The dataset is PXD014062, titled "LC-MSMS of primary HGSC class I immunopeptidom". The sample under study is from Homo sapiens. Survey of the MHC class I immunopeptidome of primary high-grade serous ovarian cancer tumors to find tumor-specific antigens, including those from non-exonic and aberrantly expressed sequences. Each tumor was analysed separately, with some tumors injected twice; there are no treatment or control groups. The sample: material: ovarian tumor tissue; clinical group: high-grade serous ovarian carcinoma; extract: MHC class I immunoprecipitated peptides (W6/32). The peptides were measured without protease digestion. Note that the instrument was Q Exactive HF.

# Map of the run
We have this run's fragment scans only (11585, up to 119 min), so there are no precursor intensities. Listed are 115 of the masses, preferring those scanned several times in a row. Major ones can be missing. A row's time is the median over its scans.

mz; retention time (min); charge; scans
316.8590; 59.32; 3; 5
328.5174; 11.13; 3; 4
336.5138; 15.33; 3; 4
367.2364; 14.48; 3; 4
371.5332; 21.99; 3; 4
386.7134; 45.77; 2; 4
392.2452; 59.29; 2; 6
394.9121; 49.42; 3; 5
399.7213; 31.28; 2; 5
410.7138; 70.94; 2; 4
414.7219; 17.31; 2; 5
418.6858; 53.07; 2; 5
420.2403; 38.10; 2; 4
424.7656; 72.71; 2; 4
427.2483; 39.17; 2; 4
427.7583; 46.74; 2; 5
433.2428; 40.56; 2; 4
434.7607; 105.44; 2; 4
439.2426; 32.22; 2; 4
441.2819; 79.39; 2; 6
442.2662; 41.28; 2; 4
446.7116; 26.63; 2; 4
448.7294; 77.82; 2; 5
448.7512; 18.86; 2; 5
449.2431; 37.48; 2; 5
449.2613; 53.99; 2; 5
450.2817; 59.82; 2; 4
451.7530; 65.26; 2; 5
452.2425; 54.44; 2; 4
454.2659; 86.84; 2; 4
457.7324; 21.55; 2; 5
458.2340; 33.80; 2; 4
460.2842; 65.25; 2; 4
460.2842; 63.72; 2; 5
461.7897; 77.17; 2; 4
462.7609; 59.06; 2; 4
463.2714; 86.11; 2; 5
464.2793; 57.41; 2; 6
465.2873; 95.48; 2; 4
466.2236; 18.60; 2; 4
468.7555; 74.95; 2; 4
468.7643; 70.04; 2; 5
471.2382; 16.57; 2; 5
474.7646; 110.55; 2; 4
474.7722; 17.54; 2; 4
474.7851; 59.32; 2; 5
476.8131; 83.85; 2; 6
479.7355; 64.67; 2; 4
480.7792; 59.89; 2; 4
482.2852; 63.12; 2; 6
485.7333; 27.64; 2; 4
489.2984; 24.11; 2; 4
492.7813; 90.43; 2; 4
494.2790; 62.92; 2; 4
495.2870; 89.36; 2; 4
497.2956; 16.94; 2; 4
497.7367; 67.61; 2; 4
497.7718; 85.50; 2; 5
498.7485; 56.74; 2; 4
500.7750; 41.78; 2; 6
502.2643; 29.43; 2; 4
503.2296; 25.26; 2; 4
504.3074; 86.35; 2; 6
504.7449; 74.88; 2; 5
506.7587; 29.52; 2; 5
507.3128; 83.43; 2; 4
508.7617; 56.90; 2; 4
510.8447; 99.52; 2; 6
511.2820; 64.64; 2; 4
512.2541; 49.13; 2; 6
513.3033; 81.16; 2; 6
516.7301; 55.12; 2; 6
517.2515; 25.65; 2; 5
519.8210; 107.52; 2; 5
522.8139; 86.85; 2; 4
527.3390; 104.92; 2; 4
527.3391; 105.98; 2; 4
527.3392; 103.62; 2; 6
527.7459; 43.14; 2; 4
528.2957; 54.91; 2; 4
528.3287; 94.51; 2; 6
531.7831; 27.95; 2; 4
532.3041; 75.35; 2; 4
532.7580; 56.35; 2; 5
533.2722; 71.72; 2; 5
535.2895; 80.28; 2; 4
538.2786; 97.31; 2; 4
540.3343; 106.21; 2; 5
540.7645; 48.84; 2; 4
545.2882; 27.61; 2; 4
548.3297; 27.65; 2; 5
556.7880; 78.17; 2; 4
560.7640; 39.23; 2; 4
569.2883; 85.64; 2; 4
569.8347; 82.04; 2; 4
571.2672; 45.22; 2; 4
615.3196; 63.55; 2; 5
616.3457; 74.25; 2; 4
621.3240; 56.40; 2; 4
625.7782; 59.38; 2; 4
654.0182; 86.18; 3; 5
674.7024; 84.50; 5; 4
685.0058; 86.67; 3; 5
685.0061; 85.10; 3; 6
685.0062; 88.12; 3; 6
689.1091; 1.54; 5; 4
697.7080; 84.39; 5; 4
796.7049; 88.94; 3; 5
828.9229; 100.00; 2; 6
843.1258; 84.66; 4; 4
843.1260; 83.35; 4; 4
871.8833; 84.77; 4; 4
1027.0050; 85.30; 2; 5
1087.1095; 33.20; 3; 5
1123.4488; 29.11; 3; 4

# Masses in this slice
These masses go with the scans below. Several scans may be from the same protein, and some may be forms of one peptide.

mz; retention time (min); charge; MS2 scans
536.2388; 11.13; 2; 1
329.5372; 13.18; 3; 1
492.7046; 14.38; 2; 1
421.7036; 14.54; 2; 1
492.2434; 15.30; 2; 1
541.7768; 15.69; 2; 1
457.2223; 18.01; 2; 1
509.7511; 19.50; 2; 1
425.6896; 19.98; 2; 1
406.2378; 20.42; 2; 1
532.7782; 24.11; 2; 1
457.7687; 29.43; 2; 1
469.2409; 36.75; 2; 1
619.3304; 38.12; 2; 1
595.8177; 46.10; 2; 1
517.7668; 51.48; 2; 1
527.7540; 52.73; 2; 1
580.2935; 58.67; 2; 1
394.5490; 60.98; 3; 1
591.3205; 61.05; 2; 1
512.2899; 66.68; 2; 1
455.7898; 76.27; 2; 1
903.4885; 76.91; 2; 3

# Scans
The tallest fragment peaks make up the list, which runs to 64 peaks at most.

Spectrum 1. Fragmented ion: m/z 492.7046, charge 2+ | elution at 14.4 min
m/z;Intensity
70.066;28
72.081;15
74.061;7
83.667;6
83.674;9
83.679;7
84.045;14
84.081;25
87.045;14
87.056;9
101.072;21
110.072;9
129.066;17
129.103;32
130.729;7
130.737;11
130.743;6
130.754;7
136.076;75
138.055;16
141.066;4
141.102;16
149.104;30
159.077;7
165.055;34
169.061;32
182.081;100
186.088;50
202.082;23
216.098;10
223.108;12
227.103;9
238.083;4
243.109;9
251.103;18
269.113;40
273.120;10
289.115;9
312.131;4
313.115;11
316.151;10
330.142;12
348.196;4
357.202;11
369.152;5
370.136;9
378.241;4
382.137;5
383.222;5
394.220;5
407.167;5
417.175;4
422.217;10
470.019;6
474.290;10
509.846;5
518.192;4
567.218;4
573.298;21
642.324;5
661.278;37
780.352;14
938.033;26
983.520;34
Peak identities: 182.081 is y1+, 269.113 is y2+, 186.088 is b2+, 273.120 is b3+, 251.103 is y2-H2O+, 169.061 is b2-NH3+, 369.152 is b4-H2O+, 370.136 is b4-NH3+, 289.115 is SNS internal, 312.131 is QSN-H2O internal, 330.142 is QSN internal, 417.175 is SNQS internal, 84.045 is Q-NH3 immonium, 87.056 is N immonium, 101.072 is Q immonium, 136.076 is Y immonium
ID: GQSNQSNSY 98%
Source protein: YTH domain-containing family protein 1 (YTHDF1, Q9BYJ9)

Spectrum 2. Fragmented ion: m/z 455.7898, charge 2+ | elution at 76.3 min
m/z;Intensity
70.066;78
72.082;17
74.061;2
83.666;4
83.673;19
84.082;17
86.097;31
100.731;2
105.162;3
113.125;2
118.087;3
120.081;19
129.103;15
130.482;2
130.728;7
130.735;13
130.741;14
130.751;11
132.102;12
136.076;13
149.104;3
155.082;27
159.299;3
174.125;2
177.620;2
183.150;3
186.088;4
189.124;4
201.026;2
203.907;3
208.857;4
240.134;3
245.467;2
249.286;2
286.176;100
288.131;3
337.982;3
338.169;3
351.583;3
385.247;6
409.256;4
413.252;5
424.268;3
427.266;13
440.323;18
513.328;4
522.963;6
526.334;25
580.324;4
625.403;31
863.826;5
Peak identities: 132.102 is y1+, 189.124 is y2+, 286.176 is y3+, 385.247 is y4+, 186.088 is b2+, 427.266 is b4+, 526.334 is b5+, 625.403 is b6+, 409.256 is b4-H2O+, 155.082 is PG internal, 440.323 is KLVV internal, 70.066 is P immonium, 72.082 is V immonium, 84.082 is K-NH3 immonium, 86.097 is L/I immonium
ID: GQKLVVPGL 99%
Source protein: F-box only protein 3 (FBXO3, Q9UK99)

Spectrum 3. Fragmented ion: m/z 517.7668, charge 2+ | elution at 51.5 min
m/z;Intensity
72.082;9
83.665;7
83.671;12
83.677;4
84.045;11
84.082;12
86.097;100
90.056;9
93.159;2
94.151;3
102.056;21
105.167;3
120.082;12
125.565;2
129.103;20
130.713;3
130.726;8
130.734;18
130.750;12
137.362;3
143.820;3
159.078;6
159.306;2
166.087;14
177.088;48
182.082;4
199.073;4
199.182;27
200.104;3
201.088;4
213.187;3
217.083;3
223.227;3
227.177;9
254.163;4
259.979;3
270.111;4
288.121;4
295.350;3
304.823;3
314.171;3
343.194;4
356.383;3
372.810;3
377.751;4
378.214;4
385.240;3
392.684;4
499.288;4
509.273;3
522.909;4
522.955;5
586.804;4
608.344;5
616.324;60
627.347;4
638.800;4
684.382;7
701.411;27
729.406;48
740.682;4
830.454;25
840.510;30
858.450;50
Peak identities: 90.056 is y1+, 177.088 is y2+, 254.163 is b2+, 616.324 is b5+, 729.406 is b6+, 858.450 is b7+, 159.078 is y2-H2O+, 288.121 is y3-H2O+, 701.411 is a6+, 830.454 is a7+, 199.073 is ES-H2O internal, 217.083 is ES internal, 84.045 is E-H2O immonium, 86.097 is L/I immonium, 102.056 is E immonium, 120.082 is F immonium
ID: RPFTNLESA 99%
Source protein: Dolichyl-diphosphooligosaccharide--protein glycosyltransferase subunit 2 (RPN2, P04844)

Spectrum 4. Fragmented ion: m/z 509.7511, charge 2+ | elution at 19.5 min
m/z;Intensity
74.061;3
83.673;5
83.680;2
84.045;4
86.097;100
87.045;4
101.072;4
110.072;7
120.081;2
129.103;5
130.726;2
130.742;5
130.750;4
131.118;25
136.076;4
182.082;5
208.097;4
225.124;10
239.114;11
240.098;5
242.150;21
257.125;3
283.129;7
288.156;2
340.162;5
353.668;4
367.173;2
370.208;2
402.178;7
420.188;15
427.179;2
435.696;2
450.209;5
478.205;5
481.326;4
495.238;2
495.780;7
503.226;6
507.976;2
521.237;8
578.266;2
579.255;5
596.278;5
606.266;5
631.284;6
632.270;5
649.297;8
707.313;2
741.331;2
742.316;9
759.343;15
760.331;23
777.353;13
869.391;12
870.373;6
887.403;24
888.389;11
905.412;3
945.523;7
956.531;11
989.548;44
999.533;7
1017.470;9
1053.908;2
Peak identities: 182.082 is y1+, 283.129 is y2+, 420.188 is y3+, 521.237 is y4+, 649.297 is y5+, 777.353 is y6+, 905.412 is y7+, 242.150 is b2+, 370.208 is b3+, 402.178 is y3-H2O+, 503.226 is y4-H2O+, 631.284 is y5-H2O+, 632.270 is y5-NH3+, 759.343 is y6-H2O+, 760.331 is y6-NH3+, 887.403 is y7-H2O+, 888.389 is y7-NH3+, 225.124 is b2-NH3+, 239.114 is TH internal, 257.125 is QQ internal, 340.162 is THT internal, 367.173 is QTH internal, 74.061 is T immonium, 84.045 is Q-NH3 immonium, 86.097 is L/I immonium, 101.072 is Q immonium, 110.072 is H immonium, 136.076 is Y immonium
ID: IQQQTHTY 99%
Source protein: RNA-binding E3 ubiquitin-protein ligase MEX3C (MEX3C, Q5U5Q3) (or a close relative)

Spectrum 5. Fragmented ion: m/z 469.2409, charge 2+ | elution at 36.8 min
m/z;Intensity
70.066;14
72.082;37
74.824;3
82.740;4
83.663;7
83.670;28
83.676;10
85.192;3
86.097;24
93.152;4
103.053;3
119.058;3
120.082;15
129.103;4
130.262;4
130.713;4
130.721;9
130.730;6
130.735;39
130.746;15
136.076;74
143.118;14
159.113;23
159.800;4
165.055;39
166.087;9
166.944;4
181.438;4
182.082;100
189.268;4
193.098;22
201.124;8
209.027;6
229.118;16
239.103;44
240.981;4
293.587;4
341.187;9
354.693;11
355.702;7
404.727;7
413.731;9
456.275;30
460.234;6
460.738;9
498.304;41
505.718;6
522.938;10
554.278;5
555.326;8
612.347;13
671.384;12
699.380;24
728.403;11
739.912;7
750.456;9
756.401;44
Peak identities: 182.082 is y1+, 239.103 is y2+, 498.304 is b4+, 555.326 is b5+, 612.347 is b6+, 699.380 is b7+, 756.401 is b8+, 341.187 is b7-H2O++, 671.384 is a7+, 728.403 is a8+, 460.234 is precursor-H2O++, 201.124 is ID-CO internal, 229.118 is ID internal, 86.097 is L/I immonium, 136.076 is Y immonium
ID: RIIDGGSGY 99%
Source protein: Cartilage acidic protein 1 (CRTAC1, Q9NQ79)

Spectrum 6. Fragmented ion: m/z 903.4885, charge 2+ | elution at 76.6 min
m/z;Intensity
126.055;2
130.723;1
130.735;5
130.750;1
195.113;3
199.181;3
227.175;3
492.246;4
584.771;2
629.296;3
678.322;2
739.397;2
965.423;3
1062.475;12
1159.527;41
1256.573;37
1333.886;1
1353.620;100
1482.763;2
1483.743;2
Peak identities: nothing assigned
ID: no reliable match

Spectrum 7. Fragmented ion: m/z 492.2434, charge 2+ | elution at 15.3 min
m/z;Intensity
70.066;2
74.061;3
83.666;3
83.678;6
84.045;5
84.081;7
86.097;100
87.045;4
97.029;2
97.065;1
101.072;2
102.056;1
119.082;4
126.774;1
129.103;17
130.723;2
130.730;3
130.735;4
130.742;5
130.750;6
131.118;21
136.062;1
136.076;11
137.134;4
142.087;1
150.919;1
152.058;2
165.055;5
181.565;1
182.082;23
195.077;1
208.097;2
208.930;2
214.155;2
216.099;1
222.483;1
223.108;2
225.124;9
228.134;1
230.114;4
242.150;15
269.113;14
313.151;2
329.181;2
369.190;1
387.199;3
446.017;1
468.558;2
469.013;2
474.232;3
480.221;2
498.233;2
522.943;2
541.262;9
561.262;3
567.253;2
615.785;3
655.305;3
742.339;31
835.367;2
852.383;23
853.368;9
Peak identities: 182.082 is y1+, 269.113 is y2+, 541.262 is y5+, 655.305 is y6+, 742.339 is y7+, 242.150 is b2+, 329.181 is b3+, 852.383 is y8-H2O+, 853.368 is y8-NH3+, 225.124 is b2-NH3+, 214.155 is a2+, 216.099 is QS internal, 387.199 is SNKG internal, 84.045 is Q-NH3 immonium, 84.081 is K-NH3 immonium, 86.097 is L/I immonium, 101.072 is Q immonium, 136.076 is Y immonium
ID: IQSNKGSSY 99%
Source protein: Dual E2 ubiquitin-conjugating enzyme/E3 ubiquitin-protein ligase BIRC6 (BIRC6, Q9NR09)

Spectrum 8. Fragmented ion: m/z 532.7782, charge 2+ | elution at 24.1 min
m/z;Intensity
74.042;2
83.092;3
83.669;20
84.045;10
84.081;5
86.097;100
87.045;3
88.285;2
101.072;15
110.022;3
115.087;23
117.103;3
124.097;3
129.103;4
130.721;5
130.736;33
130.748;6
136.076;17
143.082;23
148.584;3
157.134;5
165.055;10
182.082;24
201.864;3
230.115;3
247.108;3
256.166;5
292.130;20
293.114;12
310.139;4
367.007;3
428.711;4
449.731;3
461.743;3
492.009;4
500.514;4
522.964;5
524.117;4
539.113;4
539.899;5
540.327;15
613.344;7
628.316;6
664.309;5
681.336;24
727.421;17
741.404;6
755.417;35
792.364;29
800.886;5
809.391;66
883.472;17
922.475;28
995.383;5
Peak identities: 182.082 is y1+, 310.139 is y2+, 681.336 is y5+, 809.391 is y6+, 922.475 is y7+, 461.743 is y7++, 143.082 is b2+, 256.166 is b3+, 540.327 is b5+, 755.417 is b7+, 883.472 is b8+, 292.130 is y2-H2O+, 293.114 is y2-NH3+, 664.309 is y5-NH3+, 792.364 is y6-NH3+, 115.087 is a2+, 727.421 is a7+, 84.045 is Q-NH3 immonium, 86.097 is L/I immonium, 101.072 is Q immonium, 136.076 is Y immonium
ID: AAIQRSQQY 99%
Source protein: Microtubule-actin cross-linking factor 1, isoforms 1/2/3/4/5 (MACF1, Q9UPN3)

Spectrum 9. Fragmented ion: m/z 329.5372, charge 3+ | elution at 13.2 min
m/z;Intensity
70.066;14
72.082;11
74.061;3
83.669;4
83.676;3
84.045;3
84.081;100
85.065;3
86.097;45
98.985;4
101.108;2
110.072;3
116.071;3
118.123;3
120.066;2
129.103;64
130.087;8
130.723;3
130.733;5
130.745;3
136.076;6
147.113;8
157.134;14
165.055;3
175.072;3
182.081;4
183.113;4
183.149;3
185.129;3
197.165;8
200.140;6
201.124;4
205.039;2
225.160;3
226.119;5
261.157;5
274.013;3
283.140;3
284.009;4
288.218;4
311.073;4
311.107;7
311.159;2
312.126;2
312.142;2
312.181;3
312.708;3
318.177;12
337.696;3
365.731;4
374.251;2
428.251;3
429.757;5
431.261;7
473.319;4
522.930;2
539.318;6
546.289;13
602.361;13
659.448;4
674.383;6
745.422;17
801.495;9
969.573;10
Peak identities: 147.113 is y1+, 74.061 is y1++, 261.157 is y2+, 318.177 is y3+, 431.261 is y4+, 546.289 is y5+, 674.383 is y6+, 337.696 is y6++, 745.422 is y7+, 429.757 is y8++, 129.103 is y1-H2O+, 130.087 is y1-NH3+, 225.160 is b2-NH3+, 539.318 is b5-NH3+, 101.108 is a1+, 428.251 is IAKD internal, 84.081 is K-NH3 immonium, 86.097 is L/I immonium
ID: KIAKDLGNK 99%
Source protein: Tetratricopeptide repeat protein 28 (TTC28, Q96AY4)

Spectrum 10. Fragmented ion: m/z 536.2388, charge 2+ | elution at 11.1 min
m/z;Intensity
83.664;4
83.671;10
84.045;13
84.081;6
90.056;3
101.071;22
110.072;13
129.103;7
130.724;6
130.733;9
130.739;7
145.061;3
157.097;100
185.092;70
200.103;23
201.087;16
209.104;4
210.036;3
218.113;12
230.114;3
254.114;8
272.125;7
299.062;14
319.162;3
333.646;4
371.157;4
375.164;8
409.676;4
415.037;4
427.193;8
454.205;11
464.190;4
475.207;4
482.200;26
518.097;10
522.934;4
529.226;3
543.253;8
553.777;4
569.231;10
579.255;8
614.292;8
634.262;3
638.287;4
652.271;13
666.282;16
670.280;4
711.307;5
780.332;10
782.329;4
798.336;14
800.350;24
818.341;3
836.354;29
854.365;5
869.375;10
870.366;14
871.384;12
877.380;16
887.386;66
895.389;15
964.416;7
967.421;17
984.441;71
Peak identities: 90.056 is y1+, 218.113 is y2+, 319.162 is y3+, 543.253 is y5+, 614.292 is y6+, 800.350 is y8+, 887.386 is y9+, 984.441 is y10+, 185.092 is b2+, 272.125 is b3+, 529.226 is b6+, 666.282 is b7+, 333.646 is b7++, 854.365 is b9+, 200.103 is y2-H2O+, 201.087 is y2-NH3+, 869.375 is y9-H2O+, 870.366 is y9-NH3+, 967.421 is y10-NH3+, 254.114 is b3-H2O+, 836.354 is b9-H2O+, 964.416 is b10-H2O+, 157.097 is a2+, 638.287 is a7+, 145.061 is SG internal, 209.104 is AH internal, 230.114 is TQ internal, 371.157 is PSGE internal, 454.205 is HSTQ internal, 579.255 is PSGEAH internal, 84.045 is E-H2O immonium, 101.071 is Q immonium, 110.072 is H immonium
ID: SPSGEAHSTQA 99%
Source protein: Nuclear pore complex protein Nup133 (NUP133, Q8WUM0)

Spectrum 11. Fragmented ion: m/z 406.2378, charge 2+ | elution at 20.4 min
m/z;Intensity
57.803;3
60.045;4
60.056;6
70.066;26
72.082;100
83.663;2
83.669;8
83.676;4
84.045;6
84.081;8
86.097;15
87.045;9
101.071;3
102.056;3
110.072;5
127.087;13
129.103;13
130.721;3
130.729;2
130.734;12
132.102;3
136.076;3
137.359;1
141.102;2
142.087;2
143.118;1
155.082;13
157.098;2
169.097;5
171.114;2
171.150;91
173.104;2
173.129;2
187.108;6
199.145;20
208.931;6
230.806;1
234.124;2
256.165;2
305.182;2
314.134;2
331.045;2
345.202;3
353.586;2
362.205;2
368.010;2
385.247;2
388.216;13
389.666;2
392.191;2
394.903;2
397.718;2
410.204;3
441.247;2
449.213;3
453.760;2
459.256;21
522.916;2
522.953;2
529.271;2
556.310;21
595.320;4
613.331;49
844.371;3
Peak identities: 305.182 is y3+, 362.205 is y4+, 459.256 is y5+, 556.310 is y6+, 613.331 is y7+, 199.145 is b2+, 256.165 is b3+, 129.103 is y1-H2O+, 187.108 is y2-NH3+, 441.247 is y5-H2O+, 595.320 is y7-H2O+, 171.150 is a2+, 127.087 is GP-CO internal, 155.082 is GP internal, 157.098 is VG internal, 410.204 is PPGTG internal, 70.066 is P immonium, 72.082 is V immonium, 84.081 is K-NH3 immonium
ID: VVGPPGTGK 99%
Source protein: RNA helicase aquarius (AQR, O60306)

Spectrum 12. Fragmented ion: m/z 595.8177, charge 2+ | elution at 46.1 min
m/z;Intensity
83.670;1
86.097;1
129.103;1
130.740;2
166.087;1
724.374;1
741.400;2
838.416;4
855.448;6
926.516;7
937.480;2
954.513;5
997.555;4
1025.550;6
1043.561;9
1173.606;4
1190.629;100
Peak identities: 166.087 is y1+, 741.400 is b6+, 855.448 is b7+, 954.513 is b8+, 1025.550 is b9+, 724.374 is b6-NH3+, 838.416 is b7-NH3+, 937.480 is b8-NH3+, 926.516 is a8+, 997.555 is a9+, 1190.629 is precursor+
ID: RVREAENVAF 90%
Source protein: E3 ubiquitin-protein ligase RNF213 (RNF213, Q63HN8)

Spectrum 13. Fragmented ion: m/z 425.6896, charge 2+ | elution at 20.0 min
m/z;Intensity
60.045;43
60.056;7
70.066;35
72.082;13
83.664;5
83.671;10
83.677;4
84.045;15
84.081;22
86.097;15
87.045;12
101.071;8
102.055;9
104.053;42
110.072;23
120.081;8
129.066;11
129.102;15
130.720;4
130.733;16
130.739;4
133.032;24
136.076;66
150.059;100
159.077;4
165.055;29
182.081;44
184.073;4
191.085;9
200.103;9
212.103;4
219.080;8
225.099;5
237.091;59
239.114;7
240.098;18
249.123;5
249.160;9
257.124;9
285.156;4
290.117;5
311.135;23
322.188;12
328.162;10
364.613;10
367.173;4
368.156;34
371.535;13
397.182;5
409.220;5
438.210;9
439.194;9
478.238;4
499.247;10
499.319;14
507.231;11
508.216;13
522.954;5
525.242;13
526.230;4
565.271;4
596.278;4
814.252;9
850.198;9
Peak identities: 150.059 is y1+, 237.091 is y2+, 257.124 is b2+, 328.162 is b3+, 219.080 is y2-H2O+, 290.117 is y3-H2O+, 239.114 is b2-H2O+, 240.098 is b2-NH3+, 311.135 is b3-NH3+, 367.173 is b4-H2O+, 368.156 is b4-NH3+, 438.210 is b5-H2O+, 439.194 is b5-NH3+, 525.242 is b6-H2O+, 526.230 is b6-NH3+, 596.278 is b7-H2O+, 101.071 is a1+, 200.103 is AGA internal, 60.045 is S immonium, 84.045 is Q-NH3 immonium, 104.053 is M immonium
ID: QQAGASASM 90%
Source protein: E3 ubiquitin-protein ligase RNF213 (RNF213, Q63HN8)

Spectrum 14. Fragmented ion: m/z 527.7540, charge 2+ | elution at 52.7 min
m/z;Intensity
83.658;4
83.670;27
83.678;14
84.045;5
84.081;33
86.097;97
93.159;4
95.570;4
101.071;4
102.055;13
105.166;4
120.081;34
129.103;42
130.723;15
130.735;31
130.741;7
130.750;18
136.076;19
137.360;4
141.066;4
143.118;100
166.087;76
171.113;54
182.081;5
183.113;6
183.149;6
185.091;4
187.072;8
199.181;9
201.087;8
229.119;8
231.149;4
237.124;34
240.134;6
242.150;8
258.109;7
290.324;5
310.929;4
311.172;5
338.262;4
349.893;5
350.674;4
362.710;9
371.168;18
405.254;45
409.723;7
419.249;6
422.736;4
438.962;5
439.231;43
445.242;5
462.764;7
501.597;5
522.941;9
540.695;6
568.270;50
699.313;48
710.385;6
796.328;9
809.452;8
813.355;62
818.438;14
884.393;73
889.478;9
Peak identities: 182.081 is y1+, 439.231 is y3+, 568.270 is y4+, 699.313 is y5+, 813.355 is y6+, 884.393 is y7+, 171.113 is b2+, 242.150 is b3+, 796.328 is y6-NH3+, 143.118 is a2+, 84.045 is E-H2O immonium, 86.097 is L/I immonium, 102.055 is E immonium, 136.076 is Y immonium
ID: GLANMETRY 99%
Source protein: Nuclear pore complex protein Nup133 (NUP133, Q8WUM0)

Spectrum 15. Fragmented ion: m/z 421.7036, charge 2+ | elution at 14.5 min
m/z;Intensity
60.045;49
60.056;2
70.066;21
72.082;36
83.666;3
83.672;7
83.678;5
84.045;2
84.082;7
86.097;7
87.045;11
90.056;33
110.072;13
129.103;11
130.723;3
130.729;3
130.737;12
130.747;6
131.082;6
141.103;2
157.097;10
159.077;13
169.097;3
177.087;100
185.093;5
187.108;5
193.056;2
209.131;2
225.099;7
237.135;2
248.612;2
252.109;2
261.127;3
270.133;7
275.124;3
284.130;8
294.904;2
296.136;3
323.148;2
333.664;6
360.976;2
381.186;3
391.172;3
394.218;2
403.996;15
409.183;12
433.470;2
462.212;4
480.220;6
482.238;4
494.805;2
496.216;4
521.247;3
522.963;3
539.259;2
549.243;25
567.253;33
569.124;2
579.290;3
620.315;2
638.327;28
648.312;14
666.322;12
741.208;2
Peak identities: 90.056 is y1+, 177.087 is y2+, 185.093 is b2+, 409.183 is b4+, 496.216 is b5+, 248.612 is b5++, 567.253 is b6+, 284.130 is b6++, 666.322 is b7+, 333.664 is b7++, 159.077 is y2-H2O+, 391.172 is b4-H2O+, 549.243 is b6-H2O+, 275.124 is b6-H2O++, 648.312 is b7-H2O+, 60.045 is a1+, 157.097 is a2+, 381.186 is a4+, 539.259 is a6+, 638.327 is a7+, 169.097 is VS-H2O internal, 187.108 is VS internal, 225.099 is SH internal, 296.136 is HSA internal, 480.220 is PSHSA internal, 579.290 is PSHSAV internal, 70.066 is P immonium, 72.082 is V immonium, 110.072 is H immonium
ID: SPSHSAVSA 99%
Source protein: Arf-GAP with GTPase, ANK repeat and PH domain-containing protein 3 (AGAP3, Q96P47)

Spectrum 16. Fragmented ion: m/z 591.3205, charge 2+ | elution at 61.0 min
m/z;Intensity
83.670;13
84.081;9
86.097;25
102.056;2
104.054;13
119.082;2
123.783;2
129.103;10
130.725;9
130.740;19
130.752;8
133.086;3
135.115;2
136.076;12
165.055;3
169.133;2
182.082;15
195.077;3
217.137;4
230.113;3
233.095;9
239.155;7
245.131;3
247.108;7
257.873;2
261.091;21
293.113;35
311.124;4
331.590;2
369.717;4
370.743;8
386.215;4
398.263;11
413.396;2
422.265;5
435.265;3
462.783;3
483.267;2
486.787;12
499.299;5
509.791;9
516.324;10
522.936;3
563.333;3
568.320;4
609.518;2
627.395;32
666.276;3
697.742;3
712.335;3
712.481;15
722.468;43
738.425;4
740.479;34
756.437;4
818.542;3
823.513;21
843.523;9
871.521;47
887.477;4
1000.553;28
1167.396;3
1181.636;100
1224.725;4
Peak identities: 182.082 is y1+, 311.124 is y2+, 230.113 is b2+, 386.215 is b3+, 499.299 is b4+, 627.395 is b5+, 740.479 is b6+, 370.743 is b6++, 871.521 is b7+, 1000.553 is b8+, 293.113 is y2-H2O+, 722.468 is b6-H2O+, 712.481 is a6+, 843.523 is a7+, 1181.636 is precursor+, 217.137 is IM-CO internal, 233.095 is ME-CO internal, 245.131 is IM internal, 261.091 is ME internal, 84.081 is K-NH3 immonium, 86.097 is L/I immonium, 102.056 is E immonium, 104.054 is M immonium, 136.076 is Y immonium
ID: TQRLKIMEY 99%
Source protein: V-type proton ATPase subunit E 1 (ATP6V1E1, P36543) (or a close relative)

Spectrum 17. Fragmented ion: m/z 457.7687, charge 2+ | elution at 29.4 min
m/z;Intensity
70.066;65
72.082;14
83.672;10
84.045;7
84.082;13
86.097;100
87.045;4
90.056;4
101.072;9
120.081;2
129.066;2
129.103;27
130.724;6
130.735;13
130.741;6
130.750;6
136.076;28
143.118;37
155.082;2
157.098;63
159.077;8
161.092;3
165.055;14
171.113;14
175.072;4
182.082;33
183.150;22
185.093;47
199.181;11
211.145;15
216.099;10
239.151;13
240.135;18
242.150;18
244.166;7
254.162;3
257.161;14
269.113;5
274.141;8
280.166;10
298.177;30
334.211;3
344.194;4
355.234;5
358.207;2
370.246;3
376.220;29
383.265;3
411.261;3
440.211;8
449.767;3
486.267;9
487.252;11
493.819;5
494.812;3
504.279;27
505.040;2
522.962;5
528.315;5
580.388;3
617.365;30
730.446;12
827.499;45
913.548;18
Peak identities: 90.056 is y1+, 161.092 is y2+, 376.220 is y4+, 504.279 is y5+, 617.365 is y6+, 730.446 is y7+, 827.499 is y8+, 185.093 is b2+, 298.177 is b3+, 411.261 is b4+, 334.211 is b6++, 358.207 is y4-H2O+, 486.267 is y5-H2O+, 487.252 is y5-NH3+, 280.166 is b3-H2O+, 157.098 is a2+, 383.265 is a4+, 159.077 is SA internal, 183.150 is PL-CO internal, 211.145 is PL internal, 242.150 is IQ internal, 257.161 is QK internal, 344.194 is QKS internal, 355.234 is LIQ internal, 370.246 is IQK internal, 70.066 is P immonium, 84.045 is Q-NH3 immonium, 84.082 is K-NH3 immonium, 86.097 is L/I immonium, 101.072 is Q immonium
ID: SPLIQKSAA 99%
Source protein: Nardilysin (NRDC, O43847)

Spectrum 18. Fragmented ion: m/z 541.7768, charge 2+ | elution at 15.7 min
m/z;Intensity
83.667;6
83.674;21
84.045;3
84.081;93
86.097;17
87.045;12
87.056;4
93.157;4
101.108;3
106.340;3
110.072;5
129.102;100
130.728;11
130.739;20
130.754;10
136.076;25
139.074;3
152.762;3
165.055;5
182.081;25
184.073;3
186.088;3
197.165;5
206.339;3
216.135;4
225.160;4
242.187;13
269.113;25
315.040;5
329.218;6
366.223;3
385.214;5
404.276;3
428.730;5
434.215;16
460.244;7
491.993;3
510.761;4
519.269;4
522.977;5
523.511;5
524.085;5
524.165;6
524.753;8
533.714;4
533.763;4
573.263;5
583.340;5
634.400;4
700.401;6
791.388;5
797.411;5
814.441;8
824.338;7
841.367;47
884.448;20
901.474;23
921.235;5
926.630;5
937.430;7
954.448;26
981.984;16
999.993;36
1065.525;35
Peak identities: 182.081 is y1+, 269.113 is y2+, 841.367 is y7+, 954.448 is y8+, 242.187 is b2+, 329.218 is b3+, 700.401 is b6+, 814.441 is b7+, 901.474 is b8+, 824.338 is y7-NH3+, 937.430 is y8-NH3+, 225.160 is b2-NH3+, 797.411 is b7-NH3+, 884.448 is b8-NH3+, 101.108 is a1+, 84.045 is E-H2O immonium, 84.081 is K-NH3 immonium, 86.097 is L/I immonium, 87.056 is N immonium, 136.076 is Y immonium
ID: KLSKENNSY 99%
Source protein: E3 ubiquitin-protein ligase RNF213 (RNF213, Q63HN8)

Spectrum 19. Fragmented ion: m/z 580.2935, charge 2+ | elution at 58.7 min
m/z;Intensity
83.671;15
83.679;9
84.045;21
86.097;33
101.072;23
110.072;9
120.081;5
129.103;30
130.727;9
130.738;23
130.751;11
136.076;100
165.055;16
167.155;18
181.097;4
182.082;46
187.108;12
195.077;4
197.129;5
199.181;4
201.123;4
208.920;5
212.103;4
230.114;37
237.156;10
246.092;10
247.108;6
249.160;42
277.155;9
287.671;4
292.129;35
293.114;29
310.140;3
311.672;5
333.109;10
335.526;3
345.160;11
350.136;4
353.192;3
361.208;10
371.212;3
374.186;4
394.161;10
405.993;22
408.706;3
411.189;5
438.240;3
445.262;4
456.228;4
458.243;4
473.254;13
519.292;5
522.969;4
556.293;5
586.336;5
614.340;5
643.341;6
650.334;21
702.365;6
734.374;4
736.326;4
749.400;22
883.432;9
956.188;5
Peak identities: 182.082 is y1+, 310.140 is y2+, 411.189 is y3+, 883.432 is y7+, 277.155 is b2+, 519.292 is b4+, 650.334 is b5+, 749.400 is b6+, 292.129 is y2-H2O+, 293.114 is y2-NH3+, 394.161 is y3-NH3+, 249.160 is a2+, 201.123 is VT internal, 212.103 is TQ-H2O internal, 230.114 is TQ internal, 246.092 is NM internal, 345.160 is NMV internal, 374.186 is KNM internal, 473.254 is KNMV internal, 84.045 is Q-NH3 immonium, 86.097 is L/I immonium, 101.072 is Q immonium, 136.076 is Y immonium
ID: YLKNMVTQY 99%
Source protein: Importin-8 (IPO8, O15397)

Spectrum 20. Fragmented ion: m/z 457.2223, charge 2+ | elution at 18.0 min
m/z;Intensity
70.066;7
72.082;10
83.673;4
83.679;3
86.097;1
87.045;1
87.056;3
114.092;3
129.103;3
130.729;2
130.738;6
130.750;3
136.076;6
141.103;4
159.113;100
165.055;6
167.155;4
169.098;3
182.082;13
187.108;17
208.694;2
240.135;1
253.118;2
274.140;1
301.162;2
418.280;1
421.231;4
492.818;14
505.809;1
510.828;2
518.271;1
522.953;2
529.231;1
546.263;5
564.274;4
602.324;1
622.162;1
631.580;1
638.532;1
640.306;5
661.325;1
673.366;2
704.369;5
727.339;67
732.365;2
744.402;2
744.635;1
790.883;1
Peak identities: 182.082 is y1+, 253.118 is y2+, 640.306 is y6+, 727.339 is y7+, 187.108 is b2+, 274.140 is b3+, 661.325 is b7+, 732.365 is b8+, 169.098 is b2-H2O+, 159.113 is a2+, 704.369 is a8+, 301.162 is SGR internal, 72.082 is V immonium, 136.076 is Y immonium
ID: SVSGRSSAY 98%
Source protein: E3 ubiquitin-protein ligase UBR4 (UBR4, Q5T4S7)

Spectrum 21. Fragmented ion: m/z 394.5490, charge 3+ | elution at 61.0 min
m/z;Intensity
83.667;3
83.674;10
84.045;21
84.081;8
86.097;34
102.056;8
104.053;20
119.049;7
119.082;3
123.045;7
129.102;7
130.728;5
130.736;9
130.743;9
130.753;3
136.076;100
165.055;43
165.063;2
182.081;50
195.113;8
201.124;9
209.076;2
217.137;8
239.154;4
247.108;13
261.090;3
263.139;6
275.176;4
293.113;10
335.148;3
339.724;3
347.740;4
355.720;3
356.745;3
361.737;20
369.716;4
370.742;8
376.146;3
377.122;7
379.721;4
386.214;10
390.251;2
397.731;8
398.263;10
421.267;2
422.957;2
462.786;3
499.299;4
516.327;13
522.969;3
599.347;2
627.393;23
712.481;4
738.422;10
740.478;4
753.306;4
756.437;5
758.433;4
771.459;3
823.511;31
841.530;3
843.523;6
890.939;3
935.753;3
The same neutral mass as scan 16, at another charge and at about the same time. Shared peaks include that scan's b3+, b4+, b5+, b6+, b6++ and y1+.
Peak identities: 182.081 is y1+, 386.214 is b3+, 499.299 is b4+, 627.393 is b5+, 740.478 is b6+, 370.742 is b6++, 293.113 is y2-H2O+, 361.737 is b6-H2O++, 712.481 is a6+, 261.090 is ME internal, 84.045 is E-H2O immonium, 84.081 is K-NH3 immonium, 86.097 is L/I immonium, 102.056 is E immonium, 104.053 is M immonium, 136.076 is Y immonium
ID: TQRLKIMEY 99%
Source protein: V-type proton ATPase subunit E 1 (ATP6V1E1, P36543) (or a close relative)

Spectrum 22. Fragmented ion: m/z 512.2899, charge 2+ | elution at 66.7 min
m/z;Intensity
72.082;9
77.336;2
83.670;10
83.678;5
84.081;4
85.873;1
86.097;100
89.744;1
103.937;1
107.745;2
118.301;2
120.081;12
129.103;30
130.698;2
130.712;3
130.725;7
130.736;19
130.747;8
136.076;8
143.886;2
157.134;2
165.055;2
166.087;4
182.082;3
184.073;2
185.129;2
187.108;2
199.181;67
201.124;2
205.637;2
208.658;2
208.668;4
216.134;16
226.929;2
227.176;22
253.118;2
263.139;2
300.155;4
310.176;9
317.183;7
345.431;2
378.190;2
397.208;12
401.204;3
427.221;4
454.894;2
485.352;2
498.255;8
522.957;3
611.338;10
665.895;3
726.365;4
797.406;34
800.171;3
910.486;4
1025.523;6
Peak identities: 182.082 is y1+, 310.176 is y2+, 397.208 is y3+, 498.255 is y4+, 611.338 is y5+, 726.365 is y6+, 797.406 is y7+, 910.486 is y8+, 227.176 is b2+, 199.181 is a2+, 157.134 is LA-CO internal, 185.129 is LA internal, 216.134 is SK internal, 300.155 is LAD internal, 317.183 is TSK internal, 401.204 is ADIT internal, 84.081 is K-NH3 immonium, 86.097 is L/I immonium, 136.076 is Y immonium
ID: LLADITSKY 99%
Source protein: Zinc finger protein 131 (ZNF131, P52739)

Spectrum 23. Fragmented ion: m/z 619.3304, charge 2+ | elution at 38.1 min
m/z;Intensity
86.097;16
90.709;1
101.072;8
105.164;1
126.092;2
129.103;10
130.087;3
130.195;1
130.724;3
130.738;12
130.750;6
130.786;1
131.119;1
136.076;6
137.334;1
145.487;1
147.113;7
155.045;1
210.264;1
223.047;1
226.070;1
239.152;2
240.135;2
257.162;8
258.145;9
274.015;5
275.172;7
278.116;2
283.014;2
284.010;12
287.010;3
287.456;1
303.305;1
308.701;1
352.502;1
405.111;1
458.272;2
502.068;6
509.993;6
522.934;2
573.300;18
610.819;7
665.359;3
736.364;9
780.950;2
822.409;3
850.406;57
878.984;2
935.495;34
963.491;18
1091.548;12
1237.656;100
Peak identities: 147.113 is y1+, 275.172 is y2+, 665.359 is y5+, 458.272 is b4+, 573.300 is b5+, 736.364 is b6+, 850.406 is b7+, 963.491 is b8+, 1091.548 is b9+, 129.103 is y1-H2O+, 130.087 is y1-NH3+, 257.162 is y2-H2O+, 258.145 is y2-NH3+, 822.409 is a7+, 935.495 is a8+, 610.819 is precursor-NH3++, 1237.656 is precursor+, 278.116 is YN internal, 86.097 is L/I immonium, 101.072 is Q immonium, 136.076 is Y immonium
ID: RTLSDYNIQK 99%
Source protein: Ubiquitin-ribosomal protein eL40 fusion protein (UBA52, P62987) (or a close relative)

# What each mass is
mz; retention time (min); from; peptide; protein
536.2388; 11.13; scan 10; SPSGEAHSTQA; NUP133
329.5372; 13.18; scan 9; KIAKDLGNK; TTC28
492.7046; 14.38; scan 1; GQSNQSNSY; YTHDF1
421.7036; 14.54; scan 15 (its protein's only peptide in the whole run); SPSHSAVSA; AGAP3 (rests on one peptide)
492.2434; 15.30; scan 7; IQSNKGSSY; BIRC6
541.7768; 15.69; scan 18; KLSKENNSY; RNF213
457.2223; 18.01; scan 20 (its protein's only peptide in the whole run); SVSGRSSAY; UBR4 (rests on one peptide)
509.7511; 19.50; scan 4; IQQQTHTY; MEX3C (or a close relative)
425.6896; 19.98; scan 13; QQAGASASM; RNF213
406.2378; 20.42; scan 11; VVGPPGTGK; AQR
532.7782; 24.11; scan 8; AAIQRSQQY; MACF1
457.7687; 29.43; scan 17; SPLIQKSAA; NRDC
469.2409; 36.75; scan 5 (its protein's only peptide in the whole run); RIIDGGSGY; CRTAC1 (rests on one peptide)
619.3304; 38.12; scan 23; RTLSDYNIQK; UBA52 (or a close relative)
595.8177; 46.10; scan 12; RVREAENVAF; RNF213
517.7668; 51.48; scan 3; RPFTNLESA; RPN2
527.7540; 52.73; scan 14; GLANMETRY; NUP133
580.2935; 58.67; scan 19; YLKNMVTQY; IPO8
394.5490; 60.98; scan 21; TQRLKIMEY; ATP6V1E1 (or a close relative)
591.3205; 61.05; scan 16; TQRLKIMEY; ATP6V1E1 (or a close relative)
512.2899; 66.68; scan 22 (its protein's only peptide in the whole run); LLADITSKY; ZNF131 (rests on one peptide)
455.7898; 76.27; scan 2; GQKLVVPGL; FBXO3
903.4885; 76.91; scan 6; unassigned; -

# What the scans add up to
- Scans 10 and 14: 2 peptides of Nuclear pore complex protein Nup133 (NUP133, Q8WUM0). These scans cover residues 162-172 and 955-963 of its 1156 residues.
- Scans 12, 13 and 18: 3 peptides of E3 ubiquitin-protein ligase RNF213 (RNF213, Q63HN8). These scans cover residues 262-270, 2463-2472 and 4900-4908 of its 5207 residues.